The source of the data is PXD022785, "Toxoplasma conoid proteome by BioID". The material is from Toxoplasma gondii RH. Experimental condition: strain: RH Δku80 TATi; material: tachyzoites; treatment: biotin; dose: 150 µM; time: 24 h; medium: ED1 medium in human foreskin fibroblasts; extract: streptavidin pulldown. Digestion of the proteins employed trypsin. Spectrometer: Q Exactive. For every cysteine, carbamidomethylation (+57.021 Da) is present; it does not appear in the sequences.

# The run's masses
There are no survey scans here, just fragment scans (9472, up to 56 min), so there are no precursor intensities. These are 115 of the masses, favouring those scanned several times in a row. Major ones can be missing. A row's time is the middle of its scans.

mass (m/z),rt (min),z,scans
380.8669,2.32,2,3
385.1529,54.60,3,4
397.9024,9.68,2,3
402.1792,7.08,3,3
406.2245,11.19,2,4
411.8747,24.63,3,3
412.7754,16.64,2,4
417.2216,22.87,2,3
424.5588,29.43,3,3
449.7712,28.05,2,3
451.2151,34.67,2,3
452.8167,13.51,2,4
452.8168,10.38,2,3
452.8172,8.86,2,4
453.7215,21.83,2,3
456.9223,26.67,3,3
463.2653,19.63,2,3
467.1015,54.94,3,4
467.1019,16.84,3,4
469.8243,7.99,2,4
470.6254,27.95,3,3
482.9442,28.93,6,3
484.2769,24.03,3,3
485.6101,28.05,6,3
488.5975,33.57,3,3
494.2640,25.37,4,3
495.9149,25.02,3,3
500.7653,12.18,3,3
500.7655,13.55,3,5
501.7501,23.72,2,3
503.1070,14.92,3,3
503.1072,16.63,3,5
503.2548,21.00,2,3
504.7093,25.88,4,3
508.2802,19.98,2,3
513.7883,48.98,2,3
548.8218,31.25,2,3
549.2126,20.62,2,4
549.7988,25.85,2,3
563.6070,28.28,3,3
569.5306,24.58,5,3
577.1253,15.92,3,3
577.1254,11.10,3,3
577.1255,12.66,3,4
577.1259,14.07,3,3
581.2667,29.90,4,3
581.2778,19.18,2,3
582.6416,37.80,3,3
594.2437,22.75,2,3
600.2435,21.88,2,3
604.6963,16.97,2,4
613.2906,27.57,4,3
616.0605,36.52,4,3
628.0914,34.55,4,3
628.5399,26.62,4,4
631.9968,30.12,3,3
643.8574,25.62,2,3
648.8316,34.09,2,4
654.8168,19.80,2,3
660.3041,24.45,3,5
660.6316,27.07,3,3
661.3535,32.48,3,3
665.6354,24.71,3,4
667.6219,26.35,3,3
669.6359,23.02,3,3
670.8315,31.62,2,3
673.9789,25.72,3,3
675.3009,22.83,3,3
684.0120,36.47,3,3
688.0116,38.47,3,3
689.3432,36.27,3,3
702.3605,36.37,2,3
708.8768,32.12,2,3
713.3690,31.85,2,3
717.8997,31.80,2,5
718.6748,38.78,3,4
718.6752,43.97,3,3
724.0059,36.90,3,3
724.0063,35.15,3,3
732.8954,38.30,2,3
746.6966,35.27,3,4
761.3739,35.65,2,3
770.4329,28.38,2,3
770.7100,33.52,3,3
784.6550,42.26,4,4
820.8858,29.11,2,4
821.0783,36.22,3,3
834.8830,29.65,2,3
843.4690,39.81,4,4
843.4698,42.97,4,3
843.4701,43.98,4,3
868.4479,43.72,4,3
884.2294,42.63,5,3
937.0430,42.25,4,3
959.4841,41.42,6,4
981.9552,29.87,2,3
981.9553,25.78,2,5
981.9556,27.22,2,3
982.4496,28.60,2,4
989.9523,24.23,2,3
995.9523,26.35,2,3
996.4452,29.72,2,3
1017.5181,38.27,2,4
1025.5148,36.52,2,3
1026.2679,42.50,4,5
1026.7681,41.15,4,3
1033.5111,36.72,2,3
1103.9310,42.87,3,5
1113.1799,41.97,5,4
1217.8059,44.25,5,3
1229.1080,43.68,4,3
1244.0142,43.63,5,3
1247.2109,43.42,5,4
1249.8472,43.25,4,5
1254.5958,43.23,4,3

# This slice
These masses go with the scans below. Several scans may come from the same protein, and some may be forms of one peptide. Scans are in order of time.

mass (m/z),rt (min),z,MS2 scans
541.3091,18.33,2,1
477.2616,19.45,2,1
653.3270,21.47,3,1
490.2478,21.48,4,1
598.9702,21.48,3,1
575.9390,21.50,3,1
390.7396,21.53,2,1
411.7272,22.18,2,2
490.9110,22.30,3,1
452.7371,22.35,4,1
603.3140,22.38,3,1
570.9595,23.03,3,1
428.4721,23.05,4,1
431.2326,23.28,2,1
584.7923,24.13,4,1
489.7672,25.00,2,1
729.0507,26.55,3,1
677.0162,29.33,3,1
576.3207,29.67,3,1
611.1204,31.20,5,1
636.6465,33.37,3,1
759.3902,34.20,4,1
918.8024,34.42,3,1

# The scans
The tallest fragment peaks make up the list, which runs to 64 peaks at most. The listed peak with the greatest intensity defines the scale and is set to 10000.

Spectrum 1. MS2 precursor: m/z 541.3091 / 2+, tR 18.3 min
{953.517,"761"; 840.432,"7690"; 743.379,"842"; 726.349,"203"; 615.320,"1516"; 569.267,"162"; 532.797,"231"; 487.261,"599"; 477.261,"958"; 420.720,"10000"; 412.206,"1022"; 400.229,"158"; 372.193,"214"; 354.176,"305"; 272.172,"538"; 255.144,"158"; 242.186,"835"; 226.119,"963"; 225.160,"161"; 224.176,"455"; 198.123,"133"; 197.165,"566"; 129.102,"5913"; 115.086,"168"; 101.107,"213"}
Peptide matches:
1) KLPQQSQPR (very strong, 99%)
Source protein: Uncharacterized protein (TGRH88_050710, A0A7J6JX58)
Assignments:
ion	m/z
a1	101.11
internal PQ-CO	198.12
b2-H2O	224.18
b2-NH3	225.16
internal PQ	226.12
b2	242.19
y2-NH3	255.14
y2	272.17
internal PQQ	354.18
y6 2+	372.19
y3	400.23
y7-NH3 2+	412.21
y7 2+	420.72
y8 2+	477.26
y4	487.26
parent-NH3 2+	532.80
internal PQQSQ	569.27
y5	615.32
y6-NH3	726.35
y6	743.38
y7	840.43
y8	953.52

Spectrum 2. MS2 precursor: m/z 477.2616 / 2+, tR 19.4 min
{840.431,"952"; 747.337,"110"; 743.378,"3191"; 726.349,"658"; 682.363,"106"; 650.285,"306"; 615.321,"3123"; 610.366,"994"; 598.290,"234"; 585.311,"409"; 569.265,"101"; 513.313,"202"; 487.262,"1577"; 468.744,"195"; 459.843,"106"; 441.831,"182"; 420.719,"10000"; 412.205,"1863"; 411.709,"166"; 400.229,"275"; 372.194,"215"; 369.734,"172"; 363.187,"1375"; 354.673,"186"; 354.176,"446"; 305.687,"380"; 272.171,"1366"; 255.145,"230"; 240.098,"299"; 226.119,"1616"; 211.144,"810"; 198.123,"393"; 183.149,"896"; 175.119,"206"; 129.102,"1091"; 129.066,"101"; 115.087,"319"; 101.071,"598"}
Relative to scan 1, this peptide measures about 128.09 Da lighter. Recurring here: that scan's y2, y3, y4, y5, y6, y6 2+, y7 and y7 2+.
Peptide matches:
1) LPQQSQPR (very strong, 99%)
Source protein: Uncharacterized protein (TGRH88_050710, A0A7J6JX58)
Assignments:
ion	m/z
immonium Q	101.07
y1	175.12
a2	183.15
internal PQ-CO	198.12
b2	211.14
internal PQ	226.12
y2-NH3	255.15
y2	272.17
internal PQQ	354.18
y6-H2O 2+	363.19
y6 2+	372.19
y3	400.23
y7-H2O 2+	411.71
y7-NH3 2+	412.21
y7 2+	420.72
parent-NH3 2+	468.74
y4	487.26
internal PQQSQ	569.27
y5-NH3	598.29
y5	615.32
y6-NH3	726.35
y6	743.38
y7	840.43

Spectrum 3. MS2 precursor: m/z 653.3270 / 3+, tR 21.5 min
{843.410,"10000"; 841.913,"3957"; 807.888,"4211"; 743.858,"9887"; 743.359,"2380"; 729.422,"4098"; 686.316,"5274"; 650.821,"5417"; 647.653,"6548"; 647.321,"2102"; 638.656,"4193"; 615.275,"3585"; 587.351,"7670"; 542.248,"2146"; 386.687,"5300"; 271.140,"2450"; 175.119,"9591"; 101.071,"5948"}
Peptide matches:
1) SNRREEAQEEAAPTLTR (strong, 90%)
Source protein: Uncharacterized protein (TGRH88_050710, A0A7J6JX58)
Assignments:
ion	m/z
immonium Q	101.07
y1	175.12
b6 2+	386.69
b9-NH3 2+	542.25
y5	587.35
b10 2+	615.28
parent-H2O 3+	647.32
parent-NH3 3+	647.65
b12 2+	686.32
y7	729.42
b15 2+	841.91
b7	843.41

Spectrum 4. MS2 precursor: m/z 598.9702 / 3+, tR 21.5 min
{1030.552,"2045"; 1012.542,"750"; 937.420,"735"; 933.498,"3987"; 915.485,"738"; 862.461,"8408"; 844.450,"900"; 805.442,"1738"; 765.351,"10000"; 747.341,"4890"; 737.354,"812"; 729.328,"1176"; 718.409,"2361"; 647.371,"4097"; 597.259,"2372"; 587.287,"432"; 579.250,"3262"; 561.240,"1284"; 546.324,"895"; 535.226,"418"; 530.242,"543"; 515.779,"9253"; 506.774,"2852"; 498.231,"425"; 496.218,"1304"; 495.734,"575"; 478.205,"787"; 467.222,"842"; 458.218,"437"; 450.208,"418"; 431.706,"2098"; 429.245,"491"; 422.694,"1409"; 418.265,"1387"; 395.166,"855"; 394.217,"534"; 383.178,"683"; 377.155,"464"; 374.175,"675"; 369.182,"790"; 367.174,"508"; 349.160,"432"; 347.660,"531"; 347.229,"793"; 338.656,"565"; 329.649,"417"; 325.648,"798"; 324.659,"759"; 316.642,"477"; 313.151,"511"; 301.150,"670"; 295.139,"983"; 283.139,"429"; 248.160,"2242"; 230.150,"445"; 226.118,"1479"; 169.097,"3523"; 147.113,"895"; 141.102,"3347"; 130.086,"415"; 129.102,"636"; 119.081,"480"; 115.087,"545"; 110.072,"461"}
Peptide matches:
1) EAGHTTPAPAGSATQAVTK (very strong, 99%)
Source protein: Uncharacterized protein (TGRH88_050710, A0A7J6JX58)
Assignments:
ion	m/z
immonium H	110.07
y1-H2O	129.10
y1-NH3	130.09
internal PA-CO	141.10
y1	147.11
internal PA	169.10
internal PAG	226.12
y2-H2O	230.15
y2	248.16
internal ATQ-H2O	283.14
internal ATQ	301.15
internal PAGS	313.15
b7-H2O 2+	338.66
y3	347.23
b7 2+	347.66
a4	367.17
b8-H2O 2+	374.18
b4-H2O	377.16
b8 2+	383.18
y8-H2O 2+	394.22
b4	395.17
y4	418.27
b9 2+	431.71
b10-H2O 2+	458.22
b10 2+	467.22
b5-H2O	478.21
b11 2+	495.73
b5	496.22
y11-H2O 2+	506.77
y11 2+	515.78
b12-H2O 2+	530.24
y5	546.32
b6-H2O	579.25
b6	597.26
y6	647.37
y7	718.41
a8	737.35
b8-H2O	747.34
b8	765.35
y8	805.44
y9-H2O	844.45
y9	862.46
y10-H2O	915.49
y10	933.50
y11-H2O	1012.54
y11	1030.55

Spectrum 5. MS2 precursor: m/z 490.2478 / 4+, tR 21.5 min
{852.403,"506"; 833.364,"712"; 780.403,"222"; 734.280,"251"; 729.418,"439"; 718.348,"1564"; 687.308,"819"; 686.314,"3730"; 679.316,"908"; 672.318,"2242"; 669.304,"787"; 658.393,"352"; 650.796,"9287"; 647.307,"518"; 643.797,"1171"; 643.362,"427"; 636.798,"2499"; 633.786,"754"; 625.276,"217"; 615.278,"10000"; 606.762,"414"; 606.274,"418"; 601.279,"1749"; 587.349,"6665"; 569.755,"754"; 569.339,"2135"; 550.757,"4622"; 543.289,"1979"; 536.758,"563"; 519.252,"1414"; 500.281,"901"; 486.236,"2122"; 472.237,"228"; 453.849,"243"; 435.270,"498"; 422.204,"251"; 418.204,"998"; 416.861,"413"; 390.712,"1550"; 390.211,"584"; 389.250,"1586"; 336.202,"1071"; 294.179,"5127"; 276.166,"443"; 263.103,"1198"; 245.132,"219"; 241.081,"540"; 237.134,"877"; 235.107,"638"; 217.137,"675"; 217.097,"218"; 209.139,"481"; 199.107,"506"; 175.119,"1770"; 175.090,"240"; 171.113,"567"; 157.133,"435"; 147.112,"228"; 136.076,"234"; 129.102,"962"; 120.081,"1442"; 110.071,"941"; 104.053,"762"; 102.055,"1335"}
Same neutral mass as scan 3, at another charge and at about the same time. Recurring here: that scan's b10 2+, b12 2+, y1, y5 and y7.
Peptide matches:
1) SNRREEAQEEAAPTLTR (very strong, 99%)
Source protein: Uncharacterized protein (TGRH88_050710, A0A7J6JX58)
Assignments:
ion	m/z
immonium E	102.06
internal PT-CO	171.11
y1	175.12
internal PT	199.11
y2	276.17
y5 2+	294.18
y3	389.25
b7 2+	422.20
b8 2+	486.24
b9 2+	550.76
y5-H2O	569.34
y5	587.35
b10-H2O 2+	606.27
b10-NH3 2+	606.76
b10 2+	615.28
b11 2+	650.80
y6	658.39
b12 2+	686.31
y7	729.42

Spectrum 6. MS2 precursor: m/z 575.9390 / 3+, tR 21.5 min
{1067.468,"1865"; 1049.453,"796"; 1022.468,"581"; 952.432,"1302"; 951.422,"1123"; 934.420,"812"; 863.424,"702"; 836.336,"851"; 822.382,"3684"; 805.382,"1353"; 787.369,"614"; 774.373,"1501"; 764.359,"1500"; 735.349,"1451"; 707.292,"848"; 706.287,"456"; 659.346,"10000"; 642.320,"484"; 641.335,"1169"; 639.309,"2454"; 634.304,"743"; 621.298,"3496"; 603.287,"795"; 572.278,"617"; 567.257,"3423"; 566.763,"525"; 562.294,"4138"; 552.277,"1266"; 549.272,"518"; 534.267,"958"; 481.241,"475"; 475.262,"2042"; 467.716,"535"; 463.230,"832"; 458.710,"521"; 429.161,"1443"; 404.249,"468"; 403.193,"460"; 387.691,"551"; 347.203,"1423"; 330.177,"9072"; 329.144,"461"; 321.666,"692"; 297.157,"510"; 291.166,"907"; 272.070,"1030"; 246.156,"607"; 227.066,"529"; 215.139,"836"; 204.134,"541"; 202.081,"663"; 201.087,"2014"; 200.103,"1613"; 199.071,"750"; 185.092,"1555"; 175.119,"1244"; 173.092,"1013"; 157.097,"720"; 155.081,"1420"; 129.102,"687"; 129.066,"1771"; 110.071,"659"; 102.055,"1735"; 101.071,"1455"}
Peptide matches:
1) ELTHASPSEDPSQTAR (very strong, 99%)
Source protein: Uncharacterized protein (TGRH88_050710, A0A7J6JX58)
Assignments:
ion	m/z
immonium Q	101.07
a1	102.06
immonium H	110.07
internal TA-H2O	155.08
internal SP-CO	157.10
internal TA	173.09
y1	175.12
internal SP	185.09
a2	215.14
y2	246.16
y6-NH3 2+	321.67
y6 2+	330.18
y3	347.20
y7 2+	387.69
b8-H2O 2+	403.19
internal PSED	429.16
b4-H2O	463.23
b9-H2O 2+	467.72
y4	475.26
b4	481.24
b5-H2O	534.27
b5	552.28
y5	562.29
b6-H2O	621.30
b6	639.31
y6-H2O	641.34
y6-NH3	642.32
y6	659.35
y7	774.37
b8-H2O	805.38
b9-H2O	934.42
b9	952.43
b10-H2O	1049.45
b10	1067.47

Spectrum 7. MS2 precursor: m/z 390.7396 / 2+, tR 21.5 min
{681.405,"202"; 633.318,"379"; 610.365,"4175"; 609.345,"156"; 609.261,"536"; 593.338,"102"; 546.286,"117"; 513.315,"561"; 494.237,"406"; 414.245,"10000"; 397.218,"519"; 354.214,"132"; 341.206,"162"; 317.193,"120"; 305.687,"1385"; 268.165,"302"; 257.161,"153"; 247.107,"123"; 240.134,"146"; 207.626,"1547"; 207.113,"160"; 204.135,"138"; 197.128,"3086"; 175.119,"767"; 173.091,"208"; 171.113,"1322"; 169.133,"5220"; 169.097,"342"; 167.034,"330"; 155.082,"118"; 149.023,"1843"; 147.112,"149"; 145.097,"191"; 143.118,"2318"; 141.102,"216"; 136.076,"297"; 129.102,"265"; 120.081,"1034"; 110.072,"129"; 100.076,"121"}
Peptide matches:
1) VAPVPAAR (very strong, 99%)
Source protein: Uncharacterized protein (TGRH88_050710, A0A7J6JX58)
Assignments:
ion	m/z
internal AP-CO	141.10
a2	143.12
internal AP	169.10
internal PV-CO	169.13
b2	171.11
y1	175.12
internal PV	197.13
y4 2+	207.63
internal PAA	240.13
y5 2+	257.16
b3	268.17
y6 2+	305.69
y3	317.19
y7 2+	341.21
y4-NH3	397.22
y4	414.25
y5	513.32
y6-NH3	593.34
y6	610.37
y7	681.41

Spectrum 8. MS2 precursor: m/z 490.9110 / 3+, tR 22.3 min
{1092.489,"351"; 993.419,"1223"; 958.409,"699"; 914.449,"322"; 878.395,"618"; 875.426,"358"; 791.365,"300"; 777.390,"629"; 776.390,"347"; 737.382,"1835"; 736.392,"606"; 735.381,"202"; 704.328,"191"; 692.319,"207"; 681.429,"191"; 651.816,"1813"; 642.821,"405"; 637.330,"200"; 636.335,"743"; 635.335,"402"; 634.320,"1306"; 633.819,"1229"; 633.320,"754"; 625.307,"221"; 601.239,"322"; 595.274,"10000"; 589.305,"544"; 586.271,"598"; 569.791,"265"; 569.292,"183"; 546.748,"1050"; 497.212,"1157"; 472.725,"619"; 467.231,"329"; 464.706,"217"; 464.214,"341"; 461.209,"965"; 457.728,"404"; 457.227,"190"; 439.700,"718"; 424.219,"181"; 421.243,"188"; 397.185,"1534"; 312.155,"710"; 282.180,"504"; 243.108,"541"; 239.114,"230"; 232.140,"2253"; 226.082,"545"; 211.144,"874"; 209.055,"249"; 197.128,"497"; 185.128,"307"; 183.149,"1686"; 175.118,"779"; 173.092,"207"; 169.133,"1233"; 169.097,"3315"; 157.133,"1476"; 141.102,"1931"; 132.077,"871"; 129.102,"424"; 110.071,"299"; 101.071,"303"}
Peptide matches:
1) APLPVDSSDKGGDGR (very strong, 99%)
Source protein: Uncharacterized protein (TGRH88_050710, A0A7J6JX58)
Assignments:
ion	m/z
a2	141.10
b2	169.10
internal PV-CO	169.13
y1	175.12
internal PL-CO	183.15
internal PV	197.13
internal PL	211.14
y2	232.14
b3	282.18
internal PVD	312.16
y12 3+	397.19
y9 2+	439.70
y5	461.21
y14 3+	467.23
y10 2+	497.21
y11 2+	546.75
y12-H2O 2+	586.27
y6	589.31
y12 2+	595.27
y13 2+	651.82
y7	704.33
y8	791.37
y9	878.40
y10	993.42
y11	1092.49

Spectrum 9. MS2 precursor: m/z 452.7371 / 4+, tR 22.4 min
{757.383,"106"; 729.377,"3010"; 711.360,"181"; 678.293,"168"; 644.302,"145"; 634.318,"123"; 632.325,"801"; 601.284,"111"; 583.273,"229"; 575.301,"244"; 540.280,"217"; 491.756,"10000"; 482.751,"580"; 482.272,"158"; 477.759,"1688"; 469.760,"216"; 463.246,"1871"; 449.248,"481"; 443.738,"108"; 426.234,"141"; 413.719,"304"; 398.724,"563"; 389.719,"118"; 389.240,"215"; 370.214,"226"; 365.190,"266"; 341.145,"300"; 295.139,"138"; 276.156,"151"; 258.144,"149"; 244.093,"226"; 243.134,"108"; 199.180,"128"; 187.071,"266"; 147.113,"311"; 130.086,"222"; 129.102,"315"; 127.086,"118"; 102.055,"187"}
Peptide matches:
1) RRPLSEGEGPPGGELEK (very strong, 99%)
Source protein: Uncharacterized protein (TGRH88_050710, A0A7J6JX58)
Assignments:
ion	m/z
immonium E	102.06
y1-H2O	129.10
y1-NH3	130.09
y1	147.11
internal EG	187.07
internal EL	243.13
internal GEG	244.09
y2-H2O	258.14
y2	276.16
internal GEGP	341.15
y7 2+	365.19
b6 2+	370.21
y3	389.24
b7-H2O 2+	389.72
b7 2+	398.72
y8 2+	413.72
b8 2+	463.25
b9-H2O 2+	482.75
b9 2+	491.76
b10 2+	540.28
y5	575.30
internal PGGELE	583.27
y6	632.33
y7-H2O	711.36
y7	729.38

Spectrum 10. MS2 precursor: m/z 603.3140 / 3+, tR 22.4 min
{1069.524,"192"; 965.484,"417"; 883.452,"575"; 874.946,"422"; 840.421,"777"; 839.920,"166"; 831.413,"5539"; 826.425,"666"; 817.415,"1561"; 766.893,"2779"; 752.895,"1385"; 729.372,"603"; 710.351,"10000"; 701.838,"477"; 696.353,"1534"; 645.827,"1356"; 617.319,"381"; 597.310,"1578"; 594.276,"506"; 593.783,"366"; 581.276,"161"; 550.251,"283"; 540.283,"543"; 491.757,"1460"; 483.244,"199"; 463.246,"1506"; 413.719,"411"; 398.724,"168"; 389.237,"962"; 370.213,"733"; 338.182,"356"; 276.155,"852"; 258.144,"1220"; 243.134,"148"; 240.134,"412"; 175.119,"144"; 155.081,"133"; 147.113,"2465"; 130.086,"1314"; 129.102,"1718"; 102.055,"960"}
The same neutral mass as scan 9, in a different charge state and at about the same time. The peaks in common include scan 9's b8 2+, b9 2+, b10 2+, y1, y2, y3, y7 and y8 2+.
Peptide matches:
1) RRPLSEGEGPPGGELEK (very strong, 99%)
Source protein: Uncharacterized protein (TGRH88_050710, A0A7J6JX58)
Assignments:
ion	m/z
immonium E	102.06
y1-H2O	129.10
y1-NH3	130.09
y1	147.11
internal GP	155.08
internal EL	243.13
y2-H2O	258.14
y2	276.16
b6 2+	370.21
y3	389.24
b7 2+	398.72
y8 2+	413.72
b8 2+	463.25
b9-NH3 2+	483.24
b9 2+	491.76
b10 2+	540.28
parent-H2O 3+	597.31
b12 2+	617.32
b13 2+	645.83
b14-NH3 2+	701.84
b14 2+	710.35
y7	729.37
b15 2+	766.89
y16-H2O 2+	817.42
y8	826.43
b16 2+	831.41
y9	883.45
b9-NH3	965.48
y11	1069.52

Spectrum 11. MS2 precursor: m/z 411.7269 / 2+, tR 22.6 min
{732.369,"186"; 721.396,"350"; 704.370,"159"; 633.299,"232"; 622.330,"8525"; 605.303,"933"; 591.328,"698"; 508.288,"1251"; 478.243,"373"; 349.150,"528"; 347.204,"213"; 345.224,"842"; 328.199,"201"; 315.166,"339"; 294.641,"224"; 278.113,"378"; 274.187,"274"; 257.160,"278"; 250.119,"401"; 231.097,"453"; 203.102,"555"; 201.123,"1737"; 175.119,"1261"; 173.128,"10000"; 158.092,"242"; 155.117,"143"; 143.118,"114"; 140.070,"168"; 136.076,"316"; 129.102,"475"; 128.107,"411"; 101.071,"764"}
Peptide matches:
1) TVNYAVR (very strong, 99%)
Source protein: Uncharacterized protein (TGRH88_050710, A0A7J6JX58)
Assignments:
ion	m/z
immonium Y	136.08
y1-NH3	158.09
a2	173.13
y1	175.12
b2	201.12
internal NY-CO	250.12
y2-NH3	257.16
y2	274.19
internal NY	278.11
b3	315.17
y3-NH3	328.20
y3	345.22
internal NYA	349.15
y4	508.29
y5-NH3	605.30
y5	622.33
y6-NH3	704.37
y6	721.40

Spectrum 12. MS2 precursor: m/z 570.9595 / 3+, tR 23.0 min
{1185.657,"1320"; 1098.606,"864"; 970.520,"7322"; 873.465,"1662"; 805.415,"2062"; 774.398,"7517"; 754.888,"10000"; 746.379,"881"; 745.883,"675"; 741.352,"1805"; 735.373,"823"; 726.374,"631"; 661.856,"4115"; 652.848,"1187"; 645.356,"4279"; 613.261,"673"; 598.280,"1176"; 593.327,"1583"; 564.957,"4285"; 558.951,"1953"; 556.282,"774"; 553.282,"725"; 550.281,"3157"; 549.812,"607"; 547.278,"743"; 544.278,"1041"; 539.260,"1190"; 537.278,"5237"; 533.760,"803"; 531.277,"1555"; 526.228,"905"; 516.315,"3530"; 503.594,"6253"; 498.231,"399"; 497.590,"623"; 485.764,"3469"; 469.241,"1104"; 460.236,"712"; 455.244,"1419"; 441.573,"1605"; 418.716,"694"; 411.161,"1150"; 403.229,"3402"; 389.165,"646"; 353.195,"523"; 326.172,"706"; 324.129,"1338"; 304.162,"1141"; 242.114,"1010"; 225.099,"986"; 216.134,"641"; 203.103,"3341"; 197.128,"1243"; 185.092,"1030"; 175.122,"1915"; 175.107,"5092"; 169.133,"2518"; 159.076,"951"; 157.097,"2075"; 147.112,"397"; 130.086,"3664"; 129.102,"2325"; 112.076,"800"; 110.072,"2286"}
Peptide matches:
1) TTGEHSKPVEELVER (very strong, 99%)
Source protein: Uncharacterized protein (TGRH88_050710, A0A7J6JX58)
Assignments:
ion	m/z
immonium H	110.07
internal TG	159.08
internal PV-CO	169.13
a2	175.11
b2-H2O	185.09
internal PV	197.13
b2	203.10
internal SK	216.13
internal HS	225.10
b3-H2O	242.11
y2	304.16
internal GEH	324.13
internal PVE	326.17
internal HSK	353.20
b4	389.17
y3	403.23
internal GEHS	411.16
b9-H2O 2+	460.24
b9 2+	469.24
y8 2+	485.76
a5	498.23
y13 3+	503.59
y4	516.32
b5	526.23
b10 2+	533.76
y14 3+	537.28
y9 2+	549.81
parent-H2O 3+	564.96
y10 2+	593.33
b11 2+	598.28
b6	613.26
y5	645.36
y11-H2O 2+	652.85
y11 2+	661.86
y12 2+	726.37
b7	741.35
y13-H2O 2+	745.88
y13-NH3 2+	746.38
y13 2+	754.89
y6	774.40
y14 2+	805.42
y7	873.47
y8	970.52
y9	1098.61
y10	1185.66

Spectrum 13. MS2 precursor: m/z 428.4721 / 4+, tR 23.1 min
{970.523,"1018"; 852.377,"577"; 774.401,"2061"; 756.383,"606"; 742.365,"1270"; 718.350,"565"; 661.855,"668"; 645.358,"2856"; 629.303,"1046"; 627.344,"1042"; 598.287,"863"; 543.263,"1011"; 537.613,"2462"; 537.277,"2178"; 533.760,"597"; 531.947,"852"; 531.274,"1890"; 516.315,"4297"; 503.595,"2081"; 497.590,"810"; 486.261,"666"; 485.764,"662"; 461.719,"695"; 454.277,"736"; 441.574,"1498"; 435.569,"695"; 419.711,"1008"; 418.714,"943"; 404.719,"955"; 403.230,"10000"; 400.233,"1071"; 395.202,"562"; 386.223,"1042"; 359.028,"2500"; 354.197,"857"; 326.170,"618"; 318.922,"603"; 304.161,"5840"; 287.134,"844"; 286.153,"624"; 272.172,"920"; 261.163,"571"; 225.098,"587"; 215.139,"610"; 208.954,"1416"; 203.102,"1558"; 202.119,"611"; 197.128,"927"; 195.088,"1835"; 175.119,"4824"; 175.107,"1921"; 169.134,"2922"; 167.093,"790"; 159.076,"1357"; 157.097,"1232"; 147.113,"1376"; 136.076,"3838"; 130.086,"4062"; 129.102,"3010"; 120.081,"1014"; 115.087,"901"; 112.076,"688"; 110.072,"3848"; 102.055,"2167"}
Same neutral mass as scan 12, in a different charge state and at about the same time. The peaks in common include that scan's y4, y5, y6, y8, y8 2+, y11 2+, y13 3+ and y14 3+.
Peptide matches:
1) TTGEHSKPVEELVER (very strong, 99%)
Source protein: Uncharacterized protein (TGRH88_050710, A0A7J6JX58)
Assignments:
ion	m/z
immonium E	102.06
immonium H	110.07
internal TG	159.08
internal PV-CO	169.13
a2	175.11
y1	175.12
internal PV	197.13
y3 2+	202.12
b2	203.10
internal HS	225.10
y2-H2O	286.15
y2-NH3	287.13
y2	304.16
internal PVE	326.17
y3	403.23
b8 2+	419.71
y11 3+	441.57
y8 2+	485.76
y8 2+ M+1	486.26
y13 3+	503.60
y4	516.32
b10 2+	533.76
y14 3+	537.28
y14 3+ M+1	537.61
b11 2+	598.29
y5-H2O	627.34
y5	645.36
y11 2+	661.86
y6-H2O	756.38
y6	774.40
y8	970.52

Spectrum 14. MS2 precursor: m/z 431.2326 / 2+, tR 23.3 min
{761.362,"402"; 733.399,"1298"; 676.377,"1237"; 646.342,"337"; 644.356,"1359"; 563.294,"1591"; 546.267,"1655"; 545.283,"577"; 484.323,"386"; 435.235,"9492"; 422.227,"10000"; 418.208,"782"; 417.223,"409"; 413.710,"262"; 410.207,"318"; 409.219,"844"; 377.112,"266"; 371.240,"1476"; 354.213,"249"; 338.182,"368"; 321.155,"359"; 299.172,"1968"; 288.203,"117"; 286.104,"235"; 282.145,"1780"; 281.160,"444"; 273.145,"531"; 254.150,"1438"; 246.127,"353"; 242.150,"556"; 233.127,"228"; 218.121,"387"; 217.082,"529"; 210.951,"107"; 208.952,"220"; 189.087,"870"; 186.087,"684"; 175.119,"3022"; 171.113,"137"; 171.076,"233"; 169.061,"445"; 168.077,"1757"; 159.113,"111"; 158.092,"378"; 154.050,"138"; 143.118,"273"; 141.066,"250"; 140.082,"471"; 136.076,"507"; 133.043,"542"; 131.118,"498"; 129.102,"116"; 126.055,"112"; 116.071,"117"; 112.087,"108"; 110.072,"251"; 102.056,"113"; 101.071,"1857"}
Peptide matches:
1) QGLQPYR (very strong, 99%)
Source protein: Uncharacterized protein (TGRH88_050710, A0A7J6JX58)
Assignments:
ion	m/z
a1	101.07
immonium R-NH3	112.09
immonium Y	136.08
internal GL-CO	143.12
a2	158.09
b2-H2O	168.08
b2-NH3	169.06
internal GL	171.11
y1	175.12
b2	186.09
internal LQ	242.15
b3-H2O	281.16
b3-NH3	282.15
b3	299.17
y2-NH3	321.16
y2	338.18
b4-H2O	409.22
b4-NH3	410.21
y3-H2O	417.22
y3-NH3	418.21
parent-H2O 2+	422.23
y3	435.24
y4-H2O	545.28
y4-NH3	546.27
y4	563.29
y5	676.38
y6	733.40

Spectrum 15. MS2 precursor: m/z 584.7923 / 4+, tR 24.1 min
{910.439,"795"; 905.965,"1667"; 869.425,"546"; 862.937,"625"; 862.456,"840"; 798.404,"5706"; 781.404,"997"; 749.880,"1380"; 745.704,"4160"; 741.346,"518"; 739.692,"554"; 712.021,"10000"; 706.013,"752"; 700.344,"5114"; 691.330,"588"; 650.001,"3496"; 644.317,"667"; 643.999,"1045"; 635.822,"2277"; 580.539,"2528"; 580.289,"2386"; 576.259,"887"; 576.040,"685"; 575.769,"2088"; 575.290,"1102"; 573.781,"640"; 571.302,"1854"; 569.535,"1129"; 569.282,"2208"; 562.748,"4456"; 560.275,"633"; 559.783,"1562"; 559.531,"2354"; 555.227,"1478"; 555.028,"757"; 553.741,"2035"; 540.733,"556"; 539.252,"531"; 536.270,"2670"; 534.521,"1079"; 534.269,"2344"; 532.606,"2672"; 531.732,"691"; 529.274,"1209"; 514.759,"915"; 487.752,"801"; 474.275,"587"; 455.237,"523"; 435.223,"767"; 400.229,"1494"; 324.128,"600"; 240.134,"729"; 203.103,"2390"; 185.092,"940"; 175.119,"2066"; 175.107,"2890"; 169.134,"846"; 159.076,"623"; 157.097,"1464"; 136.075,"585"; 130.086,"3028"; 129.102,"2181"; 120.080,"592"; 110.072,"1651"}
Compared with scan 13, this peptide measures about 625.28 Da heavier. Shared peaks include that scan's b2 and y1. Shifted by that mass, divided by the ion's charge: scan 13's y3 2+ to 514.76 (y8 2+ here), y8 2+ to 798.40 (y13 2+ here), y11 3+ to 650.00 (y16 3+ here), y13 3+ to 712.02 (y18 3+ here), y14 3+ to 745.70 (y19 3+ here).
Peptide matches:
1) TTGEHSKPVEELVERDEPQR (very strong, 99%)
Source protein: Uncharacterized protein (TGRH88_050710, A0A7J6JX58)
Assignments:
ion	m/z
immonium H	110.07
internal TG	159.08
a2	175.11
y1	175.12
b2-H2O	185.09
b2	203.10
internal GEH	324.13
y3	400.23
y8 2+	514.76
y4	529.27
y13 3+	532.61
y18 4+	534.27
y18 4+ M+1	534.52
y19 4+	559.53
y19 4+ M+1	559.78
y9 2+	571.30
parent-H2O 4+	580.29
parent-NH3 4+	580.54
y10 2+	635.82
y16 3+	650.00
y11-H2O 2+	691.33
y11 2+	700.34
y18 3+	712.02
b7	741.35
y19 3+	745.70
y12 2+	749.88
y13 2+	798.40
y14 2+	862.46
y15 2+	905.97

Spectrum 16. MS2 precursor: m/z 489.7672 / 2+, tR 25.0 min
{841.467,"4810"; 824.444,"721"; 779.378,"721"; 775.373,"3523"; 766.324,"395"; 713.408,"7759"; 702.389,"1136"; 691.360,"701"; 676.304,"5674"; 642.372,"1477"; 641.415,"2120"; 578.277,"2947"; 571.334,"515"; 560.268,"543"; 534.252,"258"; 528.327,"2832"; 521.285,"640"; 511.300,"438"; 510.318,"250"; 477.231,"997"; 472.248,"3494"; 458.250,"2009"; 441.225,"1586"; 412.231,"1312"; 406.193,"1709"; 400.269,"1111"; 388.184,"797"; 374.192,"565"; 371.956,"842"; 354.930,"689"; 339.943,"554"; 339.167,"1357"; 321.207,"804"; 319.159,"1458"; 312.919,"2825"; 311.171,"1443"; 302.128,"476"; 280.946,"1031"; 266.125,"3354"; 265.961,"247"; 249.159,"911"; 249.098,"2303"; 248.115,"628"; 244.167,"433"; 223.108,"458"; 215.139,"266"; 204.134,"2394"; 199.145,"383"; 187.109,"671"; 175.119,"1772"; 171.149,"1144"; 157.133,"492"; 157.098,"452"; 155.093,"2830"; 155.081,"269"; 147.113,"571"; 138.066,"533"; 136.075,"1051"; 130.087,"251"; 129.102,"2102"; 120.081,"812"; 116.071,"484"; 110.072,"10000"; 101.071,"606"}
Peptide matches:
1) HQAALPWR (very strong, 99%)
Source protein: Uncharacterized protein (TGRH88_050710, A0A7J6JX58)
Assignments:
ion	m/z
immonium Q	101.07
immonium H	110.07
y1	175.12
b2-H2O	248.12
b2-NH3	249.10
b2	266.13
y3-NH3	441.23
y3	458.25
b5	521.29
y4	571.33
y5	642.37
y6	713.41
y7-NH3	824.44
y7	841.47

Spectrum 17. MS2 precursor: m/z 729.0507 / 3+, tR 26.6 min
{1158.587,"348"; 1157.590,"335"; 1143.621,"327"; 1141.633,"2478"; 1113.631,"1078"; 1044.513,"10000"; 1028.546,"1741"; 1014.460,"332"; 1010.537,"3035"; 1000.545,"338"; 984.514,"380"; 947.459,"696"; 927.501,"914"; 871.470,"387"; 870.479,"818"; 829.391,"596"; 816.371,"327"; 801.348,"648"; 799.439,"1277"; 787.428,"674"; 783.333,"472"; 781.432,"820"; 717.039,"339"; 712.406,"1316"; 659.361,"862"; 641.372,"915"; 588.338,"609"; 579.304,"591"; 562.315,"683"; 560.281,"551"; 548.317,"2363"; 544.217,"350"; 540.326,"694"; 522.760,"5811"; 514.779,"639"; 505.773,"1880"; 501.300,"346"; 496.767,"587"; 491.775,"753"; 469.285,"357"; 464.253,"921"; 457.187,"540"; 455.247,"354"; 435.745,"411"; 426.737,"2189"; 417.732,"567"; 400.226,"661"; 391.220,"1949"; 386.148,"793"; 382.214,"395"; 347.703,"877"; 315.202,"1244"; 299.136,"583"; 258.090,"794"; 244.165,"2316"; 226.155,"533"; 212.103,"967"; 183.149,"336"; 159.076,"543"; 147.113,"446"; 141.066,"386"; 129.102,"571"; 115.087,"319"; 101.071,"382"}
Peptide matches:
1) RQLAATASAGTLPCQASSVAPK (very strong, 99%)
Source protein: Uncharacterized protein (TGRH88_050710, A0A7J6JX58)
Assignments:
ion	m/z
immonium Q	101.07
y1-H2O	129.10
internal AS-H2O	141.07
y1	147.11
internal AS	159.08
y2-H2O	226.16
y2	244.17
internal PC	258.09
y3	315.20
b7-H2O 2+	347.70
internal PCQ	386.15
b8-H2O 2+	391.22
b8 2+	400.23
b9-H2O 2+	426.74
b9 2+	435.75
b10-H2O 2+	455.25
internal PCQA	457.19
b10 2+	464.25
b4	469.29
y5	501.30
b11-H2O 2+	505.77
b11 2+	514.78
y10 2+	522.76
b5	540.33
internal PCQAS	544.22
b12-H2O 2+	562.32
y11 2+	579.30
y6	588.34
b6	641.37
y7	659.36
b7	712.41
b8-H2O	781.43
y8	787.43
b8	799.44
b9	870.48
b10	927.50
y9	947.46
b11-H2O	1010.54
b11	1028.55
y10	1044.51
a12	1113.63
b12	1141.63
y11	1157.59
y11 M+1	1158.59

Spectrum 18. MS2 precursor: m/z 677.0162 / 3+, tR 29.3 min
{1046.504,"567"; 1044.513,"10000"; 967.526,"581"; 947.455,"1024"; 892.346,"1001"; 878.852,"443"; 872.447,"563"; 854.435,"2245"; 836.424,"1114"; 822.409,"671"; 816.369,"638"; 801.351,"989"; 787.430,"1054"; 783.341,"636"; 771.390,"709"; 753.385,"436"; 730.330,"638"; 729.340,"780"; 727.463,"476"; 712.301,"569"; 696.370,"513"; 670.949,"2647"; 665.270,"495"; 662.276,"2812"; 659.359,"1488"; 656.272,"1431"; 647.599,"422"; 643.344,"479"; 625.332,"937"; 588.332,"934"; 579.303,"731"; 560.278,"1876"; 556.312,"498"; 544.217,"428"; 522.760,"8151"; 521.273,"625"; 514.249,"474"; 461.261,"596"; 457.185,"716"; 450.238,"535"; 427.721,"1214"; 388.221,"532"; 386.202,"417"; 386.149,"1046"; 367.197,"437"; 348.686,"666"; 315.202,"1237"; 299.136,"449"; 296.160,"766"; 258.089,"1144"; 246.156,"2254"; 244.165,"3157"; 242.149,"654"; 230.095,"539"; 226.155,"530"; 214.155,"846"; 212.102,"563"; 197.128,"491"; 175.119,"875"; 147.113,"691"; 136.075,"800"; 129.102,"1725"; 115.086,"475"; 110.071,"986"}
Against scan 17, the neutral mass is about 156.10 Da lighter. The peaks in common include that scan's y2, y3, y6, y8, y9, y10, y10 2+ and y11 2+. Moved by the same mass: that scan's b7 to 556.31 (b6 here), b8 to 643.34 (b7 here), b11 to 872.45 (b10 here).
Peptide matches:
1) QLAATASAGTLPCQASSVAPK (very strong, 99%)
Source protein: Uncharacterized protein (TGRH88_050710, A0A7J6JX58)
Assignments:
ion	m/z
y1-H2O	129.10
y1	147.11
a2	214.16
y2-H2O	226.16
internal PC-CO	230.10
b2	242.15
y2	244.17
internal PC	258.09
b3-NH3	296.16
y3	315.20
b4-NH3	367.20
internal PCQ	386.15
internal PCQA	457.19
y10-NH3 2+	514.25
y10 2+	522.76
internal PCQAS	544.22
b6	556.31
y11 2+	579.30
y6	588.33
b7-H2O	625.33
b7	643.34
b8-H2O	696.37
b9-H2O	753.39
y8	787.43
b10-H2O	854.44
b10	872.45
y9	947.46
b11-H2O	967.53
y10	1044.51

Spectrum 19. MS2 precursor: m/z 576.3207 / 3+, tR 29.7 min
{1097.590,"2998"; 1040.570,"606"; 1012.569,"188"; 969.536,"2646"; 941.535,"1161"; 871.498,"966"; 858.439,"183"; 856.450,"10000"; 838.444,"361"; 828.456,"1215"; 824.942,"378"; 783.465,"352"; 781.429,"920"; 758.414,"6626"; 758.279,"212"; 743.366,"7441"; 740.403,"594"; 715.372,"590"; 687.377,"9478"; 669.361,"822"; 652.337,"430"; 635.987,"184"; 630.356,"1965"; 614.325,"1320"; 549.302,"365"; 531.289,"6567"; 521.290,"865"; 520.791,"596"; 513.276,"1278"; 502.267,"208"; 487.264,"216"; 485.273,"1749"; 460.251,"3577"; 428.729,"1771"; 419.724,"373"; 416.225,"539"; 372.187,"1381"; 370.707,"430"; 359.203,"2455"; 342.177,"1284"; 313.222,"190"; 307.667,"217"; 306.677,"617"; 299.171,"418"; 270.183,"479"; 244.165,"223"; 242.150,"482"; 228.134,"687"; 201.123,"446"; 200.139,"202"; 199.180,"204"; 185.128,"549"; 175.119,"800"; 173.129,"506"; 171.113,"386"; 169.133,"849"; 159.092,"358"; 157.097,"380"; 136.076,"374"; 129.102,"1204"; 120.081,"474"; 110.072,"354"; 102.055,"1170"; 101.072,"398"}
Peptide matches:
1) RLSQEELIAGVATPSR (very strong, 99%)
Source protein: Uncharacterized protein (TGRH88_050710, A0A7J6JX58)
Assignments:
ion	m/z
immonium Q	101.07
immonium E	102.06
internal GV-CO	129.10
internal GV	157.10
internal VA	171.11
internal LS-CO	173.13
y1	175.12
internal IA	185.13
internal LS	201.12
internal AGV	228.13
internal IAG	242.15
internal AGVA	299.17
y6-H2O 2+	306.68
b5 2+	307.67
y3-NH3	342.18
y3	359.20
y8-H2O 2+	370.71
b6 2+	372.19
b7-H2O 2+	419.72
b7 2+	428.73
y4	460.25
b8 2+	485.27
y5-H2O	513.28
b9 2+	520.79
y5	531.29
b10 2+	549.30
b5	614.33
y6	630.36
y7-H2O	669.36
y7	687.38
a6	715.37
y8-H2O	740.40
b6	743.37
y8	758.41
a7	828.46
b7-H2O	838.44
b7	856.45
y9	871.50
a8	941.54
b8	969.54
b9	1040.57
b10	1097.59

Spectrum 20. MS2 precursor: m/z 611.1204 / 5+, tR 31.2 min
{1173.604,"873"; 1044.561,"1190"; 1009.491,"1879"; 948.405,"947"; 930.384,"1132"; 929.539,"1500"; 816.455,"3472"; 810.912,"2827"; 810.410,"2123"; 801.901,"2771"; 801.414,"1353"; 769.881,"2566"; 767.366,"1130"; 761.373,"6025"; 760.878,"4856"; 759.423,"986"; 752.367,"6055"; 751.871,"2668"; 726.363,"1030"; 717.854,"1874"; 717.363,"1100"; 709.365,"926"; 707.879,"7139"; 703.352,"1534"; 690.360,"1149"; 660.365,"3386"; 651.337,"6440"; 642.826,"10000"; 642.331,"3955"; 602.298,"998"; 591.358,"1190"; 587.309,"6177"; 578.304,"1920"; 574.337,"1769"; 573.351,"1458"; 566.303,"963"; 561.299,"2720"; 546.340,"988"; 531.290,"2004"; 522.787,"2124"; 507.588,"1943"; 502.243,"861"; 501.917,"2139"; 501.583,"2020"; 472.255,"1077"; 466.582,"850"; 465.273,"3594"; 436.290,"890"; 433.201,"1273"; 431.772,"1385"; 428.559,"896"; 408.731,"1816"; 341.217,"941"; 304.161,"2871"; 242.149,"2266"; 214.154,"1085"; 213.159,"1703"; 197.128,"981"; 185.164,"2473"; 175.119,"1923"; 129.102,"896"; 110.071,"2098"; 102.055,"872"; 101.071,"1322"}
Peptide matches:
1) QLVLHPPPHESSESVLQEDLGVVKEER (very strong, 99%)
Source protein: Uncharacterized protein (TGRH88_050710, A0A7J6JX58)
Assignments:
ion	m/z
a1	101.07
immonium E	102.06
immonium H	110.07
y1	175.12
internal LV-CO	185.16
internal LV	213.16
a2	214.15
b2	242.15
y2	304.16
b3	341.22
y7 2+	408.73
y3	433.20
b4-H2O	436.29
y8 2+	465.27
y12 3+	472.26
y9 2+	522.79
y4	561.30
b10-NH3 2+	566.30
b5-H2O	573.35
b5-NH3	574.34
y10-H2O 2+	578.30
y10 2+	587.31
b5	591.36
y11-H2O 2+	642.33
y11-NH3 2+	642.83
y11 2+	651.34
y5	660.37
y12 2+	707.88
b13-H2O 2+	717.36
b13-NH3 2+	717.85
b13 2+	726.36
b14-H2O 2+	760.88
b14-NH3 2+	761.37
b14 2+	769.88
b15-H2O 2+	810.41
b15-H2O 2+ M+1	810.91
y7	816.46
y8	929.54
y9	1044.56
y10	1173.60

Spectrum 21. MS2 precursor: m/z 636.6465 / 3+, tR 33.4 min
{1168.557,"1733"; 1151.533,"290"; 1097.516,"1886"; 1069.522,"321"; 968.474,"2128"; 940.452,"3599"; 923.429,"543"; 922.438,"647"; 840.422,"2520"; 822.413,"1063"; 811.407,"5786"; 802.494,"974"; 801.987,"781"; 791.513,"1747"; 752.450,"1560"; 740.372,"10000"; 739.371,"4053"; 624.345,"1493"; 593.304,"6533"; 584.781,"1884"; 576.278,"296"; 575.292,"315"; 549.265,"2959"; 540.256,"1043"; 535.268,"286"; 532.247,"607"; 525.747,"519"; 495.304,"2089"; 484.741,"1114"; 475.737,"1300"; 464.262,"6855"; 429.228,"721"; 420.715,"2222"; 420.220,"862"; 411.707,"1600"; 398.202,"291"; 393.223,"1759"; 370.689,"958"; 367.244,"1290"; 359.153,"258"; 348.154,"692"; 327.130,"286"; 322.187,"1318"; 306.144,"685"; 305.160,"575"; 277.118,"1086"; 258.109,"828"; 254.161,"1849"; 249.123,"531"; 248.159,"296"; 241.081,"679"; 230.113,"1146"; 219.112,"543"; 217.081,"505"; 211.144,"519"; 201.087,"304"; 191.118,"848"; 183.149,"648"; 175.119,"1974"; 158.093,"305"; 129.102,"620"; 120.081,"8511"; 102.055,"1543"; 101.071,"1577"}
Peptide matches:
1) RPLQEDTQEAFEAAFR (very strong, 99%)
Source protein: Uncharacterized protein (TGRH88_050710, A0A7J6JX58)
Assignments:
ion	m/z
immonium Q	101.07
immonium E	102.06
immonium F	120.08
y1-NH3	158.09
y1	175.12
internal PL-CO	183.15
internal AF-CO	191.12
internal EA	201.09
internal PL	211.14
internal DT	217.08
internal AF	219.11
internal TQ	230.11
b4 2+	248.16
internal FE-CO	249.12
b2	254.16
internal QE	258.11
internal FE	277.12
y2-NH3	305.16
y2	322.19
internal EAF	348.15
internal TQE	359.15
b3	367.24
y6 2+	370.69
y3	393.22
b7-H2O 2+	411.71
b7 2+	420.72
y4	464.26
b8-H2O 2+	475.74
b8 2+	484.74
b4	495.30
y9-H2O 2+	525.75
b9-H2O 2+	540.26
b9 2+	549.27
y5-H2O	575.29
y5-NH3	576.28
b10 2+	584.78
y5	593.30
b5	624.35
b6	739.37
y6	740.37
y7	811.41
b7-H2O	822.41
b7	840.42
y8-H2O	922.44
y8-NH3	923.43
y8	940.45
b8	968.47
a9	1069.52
b9	1097.52
b10-NH3	1151.53
b10	1168.56

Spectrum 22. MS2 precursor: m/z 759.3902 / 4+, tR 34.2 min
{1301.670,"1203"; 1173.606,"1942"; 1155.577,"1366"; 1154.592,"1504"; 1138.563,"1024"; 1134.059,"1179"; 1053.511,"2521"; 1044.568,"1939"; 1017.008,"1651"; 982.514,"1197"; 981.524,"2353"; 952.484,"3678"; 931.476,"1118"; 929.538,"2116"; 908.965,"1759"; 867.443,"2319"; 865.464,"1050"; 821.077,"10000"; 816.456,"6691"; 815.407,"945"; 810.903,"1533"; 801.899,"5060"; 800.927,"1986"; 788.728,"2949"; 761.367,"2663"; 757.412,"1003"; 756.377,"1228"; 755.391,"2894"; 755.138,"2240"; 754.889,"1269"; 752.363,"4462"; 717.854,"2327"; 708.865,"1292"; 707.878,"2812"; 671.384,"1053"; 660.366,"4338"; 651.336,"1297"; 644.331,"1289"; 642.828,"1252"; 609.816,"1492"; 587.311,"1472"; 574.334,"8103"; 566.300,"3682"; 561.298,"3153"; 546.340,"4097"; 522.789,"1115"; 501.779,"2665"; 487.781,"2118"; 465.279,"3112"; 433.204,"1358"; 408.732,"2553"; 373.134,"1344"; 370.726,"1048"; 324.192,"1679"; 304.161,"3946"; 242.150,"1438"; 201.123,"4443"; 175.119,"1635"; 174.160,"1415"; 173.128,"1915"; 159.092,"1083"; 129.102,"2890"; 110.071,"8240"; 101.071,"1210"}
Against scan 20, this peptide measures about 17.03 Da lighter. Recurring here: that scan's y8, y8 2+, y9, y9 2+, y10, y10 2+, y11 2+ and y12 2+. Shifted by that mass, divided by the ion's charge: scan 20's b3 to 324.19, b5 to 574.33, b13 2+ to 717.85, b14 2+ to 761.37.
Peptide matches:
1) [Gln->pyro-Glu]-QLVLHPPPHESSESVLQEDLGVVKEER (very strong, 99%)
Source protein: Uncharacterized protein (TGRH88_050710, A0A7J6JX58)
Assignments:
ion	m/z
immonium Q	101.07
immonium H	110.07
y1	175.12
internal LQ	242.15
y2	304.16
b3	324.19
internal QED	373.13
y7 2+	408.73
y3	433.20
y8 2+	465.28
b9 2+	501.78
y9 2+	522.79
a5	546.34
y4	561.30
b10 2+	566.30
b5	574.33
y10 2+	587.31
b11 2+	609.82
y11-NH3 2+	642.83
b12-H2O 2+	644.33
y11 2+	651.34
y5	660.37
b6	671.38
y12 2+	707.88
b13 2+	717.85
b14-H2O 2+	752.36
parent-H2O 4+	754.89
parent-NH3 4+	755.14
parent-NH3 4+ M+1	755.39
y20 3+	756.38
y13 2+	757.41
b14 2+	761.37
y21 3+	788.73
y14 2+	800.93
b15-H2O 2+	801.90
b15 2+	810.90
y7	816.46
y22 3+	821.08
b16 2+	867.44
y16 2+	908.97
y8	929.54
b17 2+	931.48
y17 2+	952.48
y18 2+	1017.01
y9	1044.57
b19 2+	1053.51
y20 2+	1134.06
b21 2+	1138.56
y10	1173.61
y11	1301.67

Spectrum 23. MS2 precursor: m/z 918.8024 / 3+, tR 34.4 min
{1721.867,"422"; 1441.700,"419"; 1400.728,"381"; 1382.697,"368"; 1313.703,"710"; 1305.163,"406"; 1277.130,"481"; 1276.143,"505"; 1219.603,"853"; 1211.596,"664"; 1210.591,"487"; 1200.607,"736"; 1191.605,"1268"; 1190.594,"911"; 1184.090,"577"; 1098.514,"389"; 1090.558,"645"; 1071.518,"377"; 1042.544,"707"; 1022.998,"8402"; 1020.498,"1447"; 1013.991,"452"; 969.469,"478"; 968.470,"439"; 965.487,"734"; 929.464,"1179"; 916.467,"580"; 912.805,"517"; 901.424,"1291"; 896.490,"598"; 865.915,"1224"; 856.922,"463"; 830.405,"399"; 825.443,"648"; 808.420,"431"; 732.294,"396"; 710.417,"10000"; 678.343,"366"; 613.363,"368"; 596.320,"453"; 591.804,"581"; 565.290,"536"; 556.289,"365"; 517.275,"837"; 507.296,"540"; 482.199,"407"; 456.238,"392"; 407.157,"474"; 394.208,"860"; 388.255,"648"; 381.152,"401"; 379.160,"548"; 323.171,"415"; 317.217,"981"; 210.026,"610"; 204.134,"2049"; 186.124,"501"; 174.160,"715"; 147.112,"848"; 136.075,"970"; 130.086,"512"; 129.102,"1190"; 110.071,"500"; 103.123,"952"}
Peptide matches:
1) GRLESAESVISALSYTGHADPPQALGK (very strong, 99%)
Source protein: Uncharacterized protein (TGRH88_050710, A0A7J6JX58)
Assignments:
ion	m/z
immonium H	110.07
y1-H2O	129.10
y1-NH3	130.09
immonium Y	136.08
y1	147.11
y2-H2O	186.12
y2	204.13
y3	317.22
internal PPQ	323.17
internal GHAD	381.15
y4	388.26
internal PPQA	394.21
b9-H2O 2+	456.24
y10 2+	517.28
b11-H2O 2+	556.29
b11 2+	565.29
b12-H2O 2+	591.80
y6	613.36
y7	710.42
y8-NH3	808.42
y8	825.44
b8	830.41
y17 2+	856.92
y9	896.49
parent-H2O 3+	912.81
b9	929.46
b19 2+	965.49
b20-H2O 2+	1013.99
b20 2+	1023.00
b10	1042.54
b21 2+	1071.52
y11	1090.56
b23 2+	1184.09
y12	1191.61
b12	1200.61
b24-H2O 2+	1210.59
b24 2+	1219.60
b25 2+	1276.14
b13	1313.70
b14	1400.73
y14	1441.70
b17	1721.87

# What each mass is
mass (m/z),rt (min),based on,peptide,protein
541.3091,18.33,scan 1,KLPQQSQPR,Uncharacterized protein (A0A7J6JX58)
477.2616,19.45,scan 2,LPQQSQPR,Uncharacterized protein (A0A7J6JX58)
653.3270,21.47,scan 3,SNRREEAQEEAAPTLTR,Uncharacterized protein (A0A7J6JX58)
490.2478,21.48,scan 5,SNRREEAQEEAAPTLTR,Uncharacterized protein (A0A7J6JX58)
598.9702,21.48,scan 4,EAGHTTPAPAGSATQAVTK,Uncharacterized protein (A0A7J6JX58)
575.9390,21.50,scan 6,ELTHASPSEDPSQTAR,Uncharacterized protein (A0A7J6JX58)
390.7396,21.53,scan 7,VAPVPAAR,Uncharacterized protein (A0A7J6JX58)
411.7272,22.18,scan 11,TVNYAVR,Uncharacterized protein (A0A7J6JX58)
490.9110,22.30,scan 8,APLPVDSSDKGGDGR,Uncharacterized protein (A0A7J6JX58)
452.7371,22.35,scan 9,RRPLSEGEGPPGGELEK,Uncharacterized protein (A0A7J6JX58)
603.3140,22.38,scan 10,RRPLSEGEGPPGGELEK,Uncharacterized protein (A0A7J6JX58)
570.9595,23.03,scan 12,TTGEHSKPVEELVER,Uncharacterized protein (A0A7J6JX58)
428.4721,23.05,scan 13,TTGEHSKPVEELVER,Uncharacterized protein (A0A7J6JX58)
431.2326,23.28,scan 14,QGLQPYR,Uncharacterized protein (A0A7J6JX58)
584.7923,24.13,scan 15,TTGEHSKPVEELVERDEPQR,Uncharacterized protein (A0A7J6JX58)
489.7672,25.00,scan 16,HQAALPWR,Uncharacterized protein (A0A7J6JX58)
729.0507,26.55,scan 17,RQLAATASAGTLPCQASSVAPK,Uncharacterized protein (A0A7J6JX58)
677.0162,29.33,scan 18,QLAATASAGTLPCQASSVAPK,Uncharacterized protein (A0A7J6JX58)
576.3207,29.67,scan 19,RLSQEELIAGVATPSR,Uncharacterized protein (A0A7J6JX58)
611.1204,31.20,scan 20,QLVLHPPPHESSESVLQEDLGVVKEER,Uncharacterized protein (A0A7J6JX58)
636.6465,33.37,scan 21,RPLQEDTQEAFEAAFR,Uncharacterized protein (A0A7J6JX58)
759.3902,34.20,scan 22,[Gln->pyro-Glu]-QLVLHPPPHESSESVLQEDLGVVKEER,Uncharacterized protein (A0A7J6JX58)
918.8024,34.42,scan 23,GRLESAESVISALSYTGHADPPQALGK,Uncharacterized protein (A0A7J6JX58)

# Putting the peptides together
- Scans 1, 2, 3, 4, 5, 6, 7, 8, 9, 10, 11, 12, 13, 14, 15, 16, 17, 18, 19, 20, 21, 22 and 23: 19 peptides of Uncharacterized protein (TGRH88_050710, A0A7J6JX58). These scans cover residues 3529-3535, 3545-3572, 3584-3599, 3668-3682, 3732-3747, 3817-3843, 3864-3890, 3919-3926, 3932-3946, 4004-4042, 4057-4076, 4083-4099 and 4119-4134 of its 4497 residues.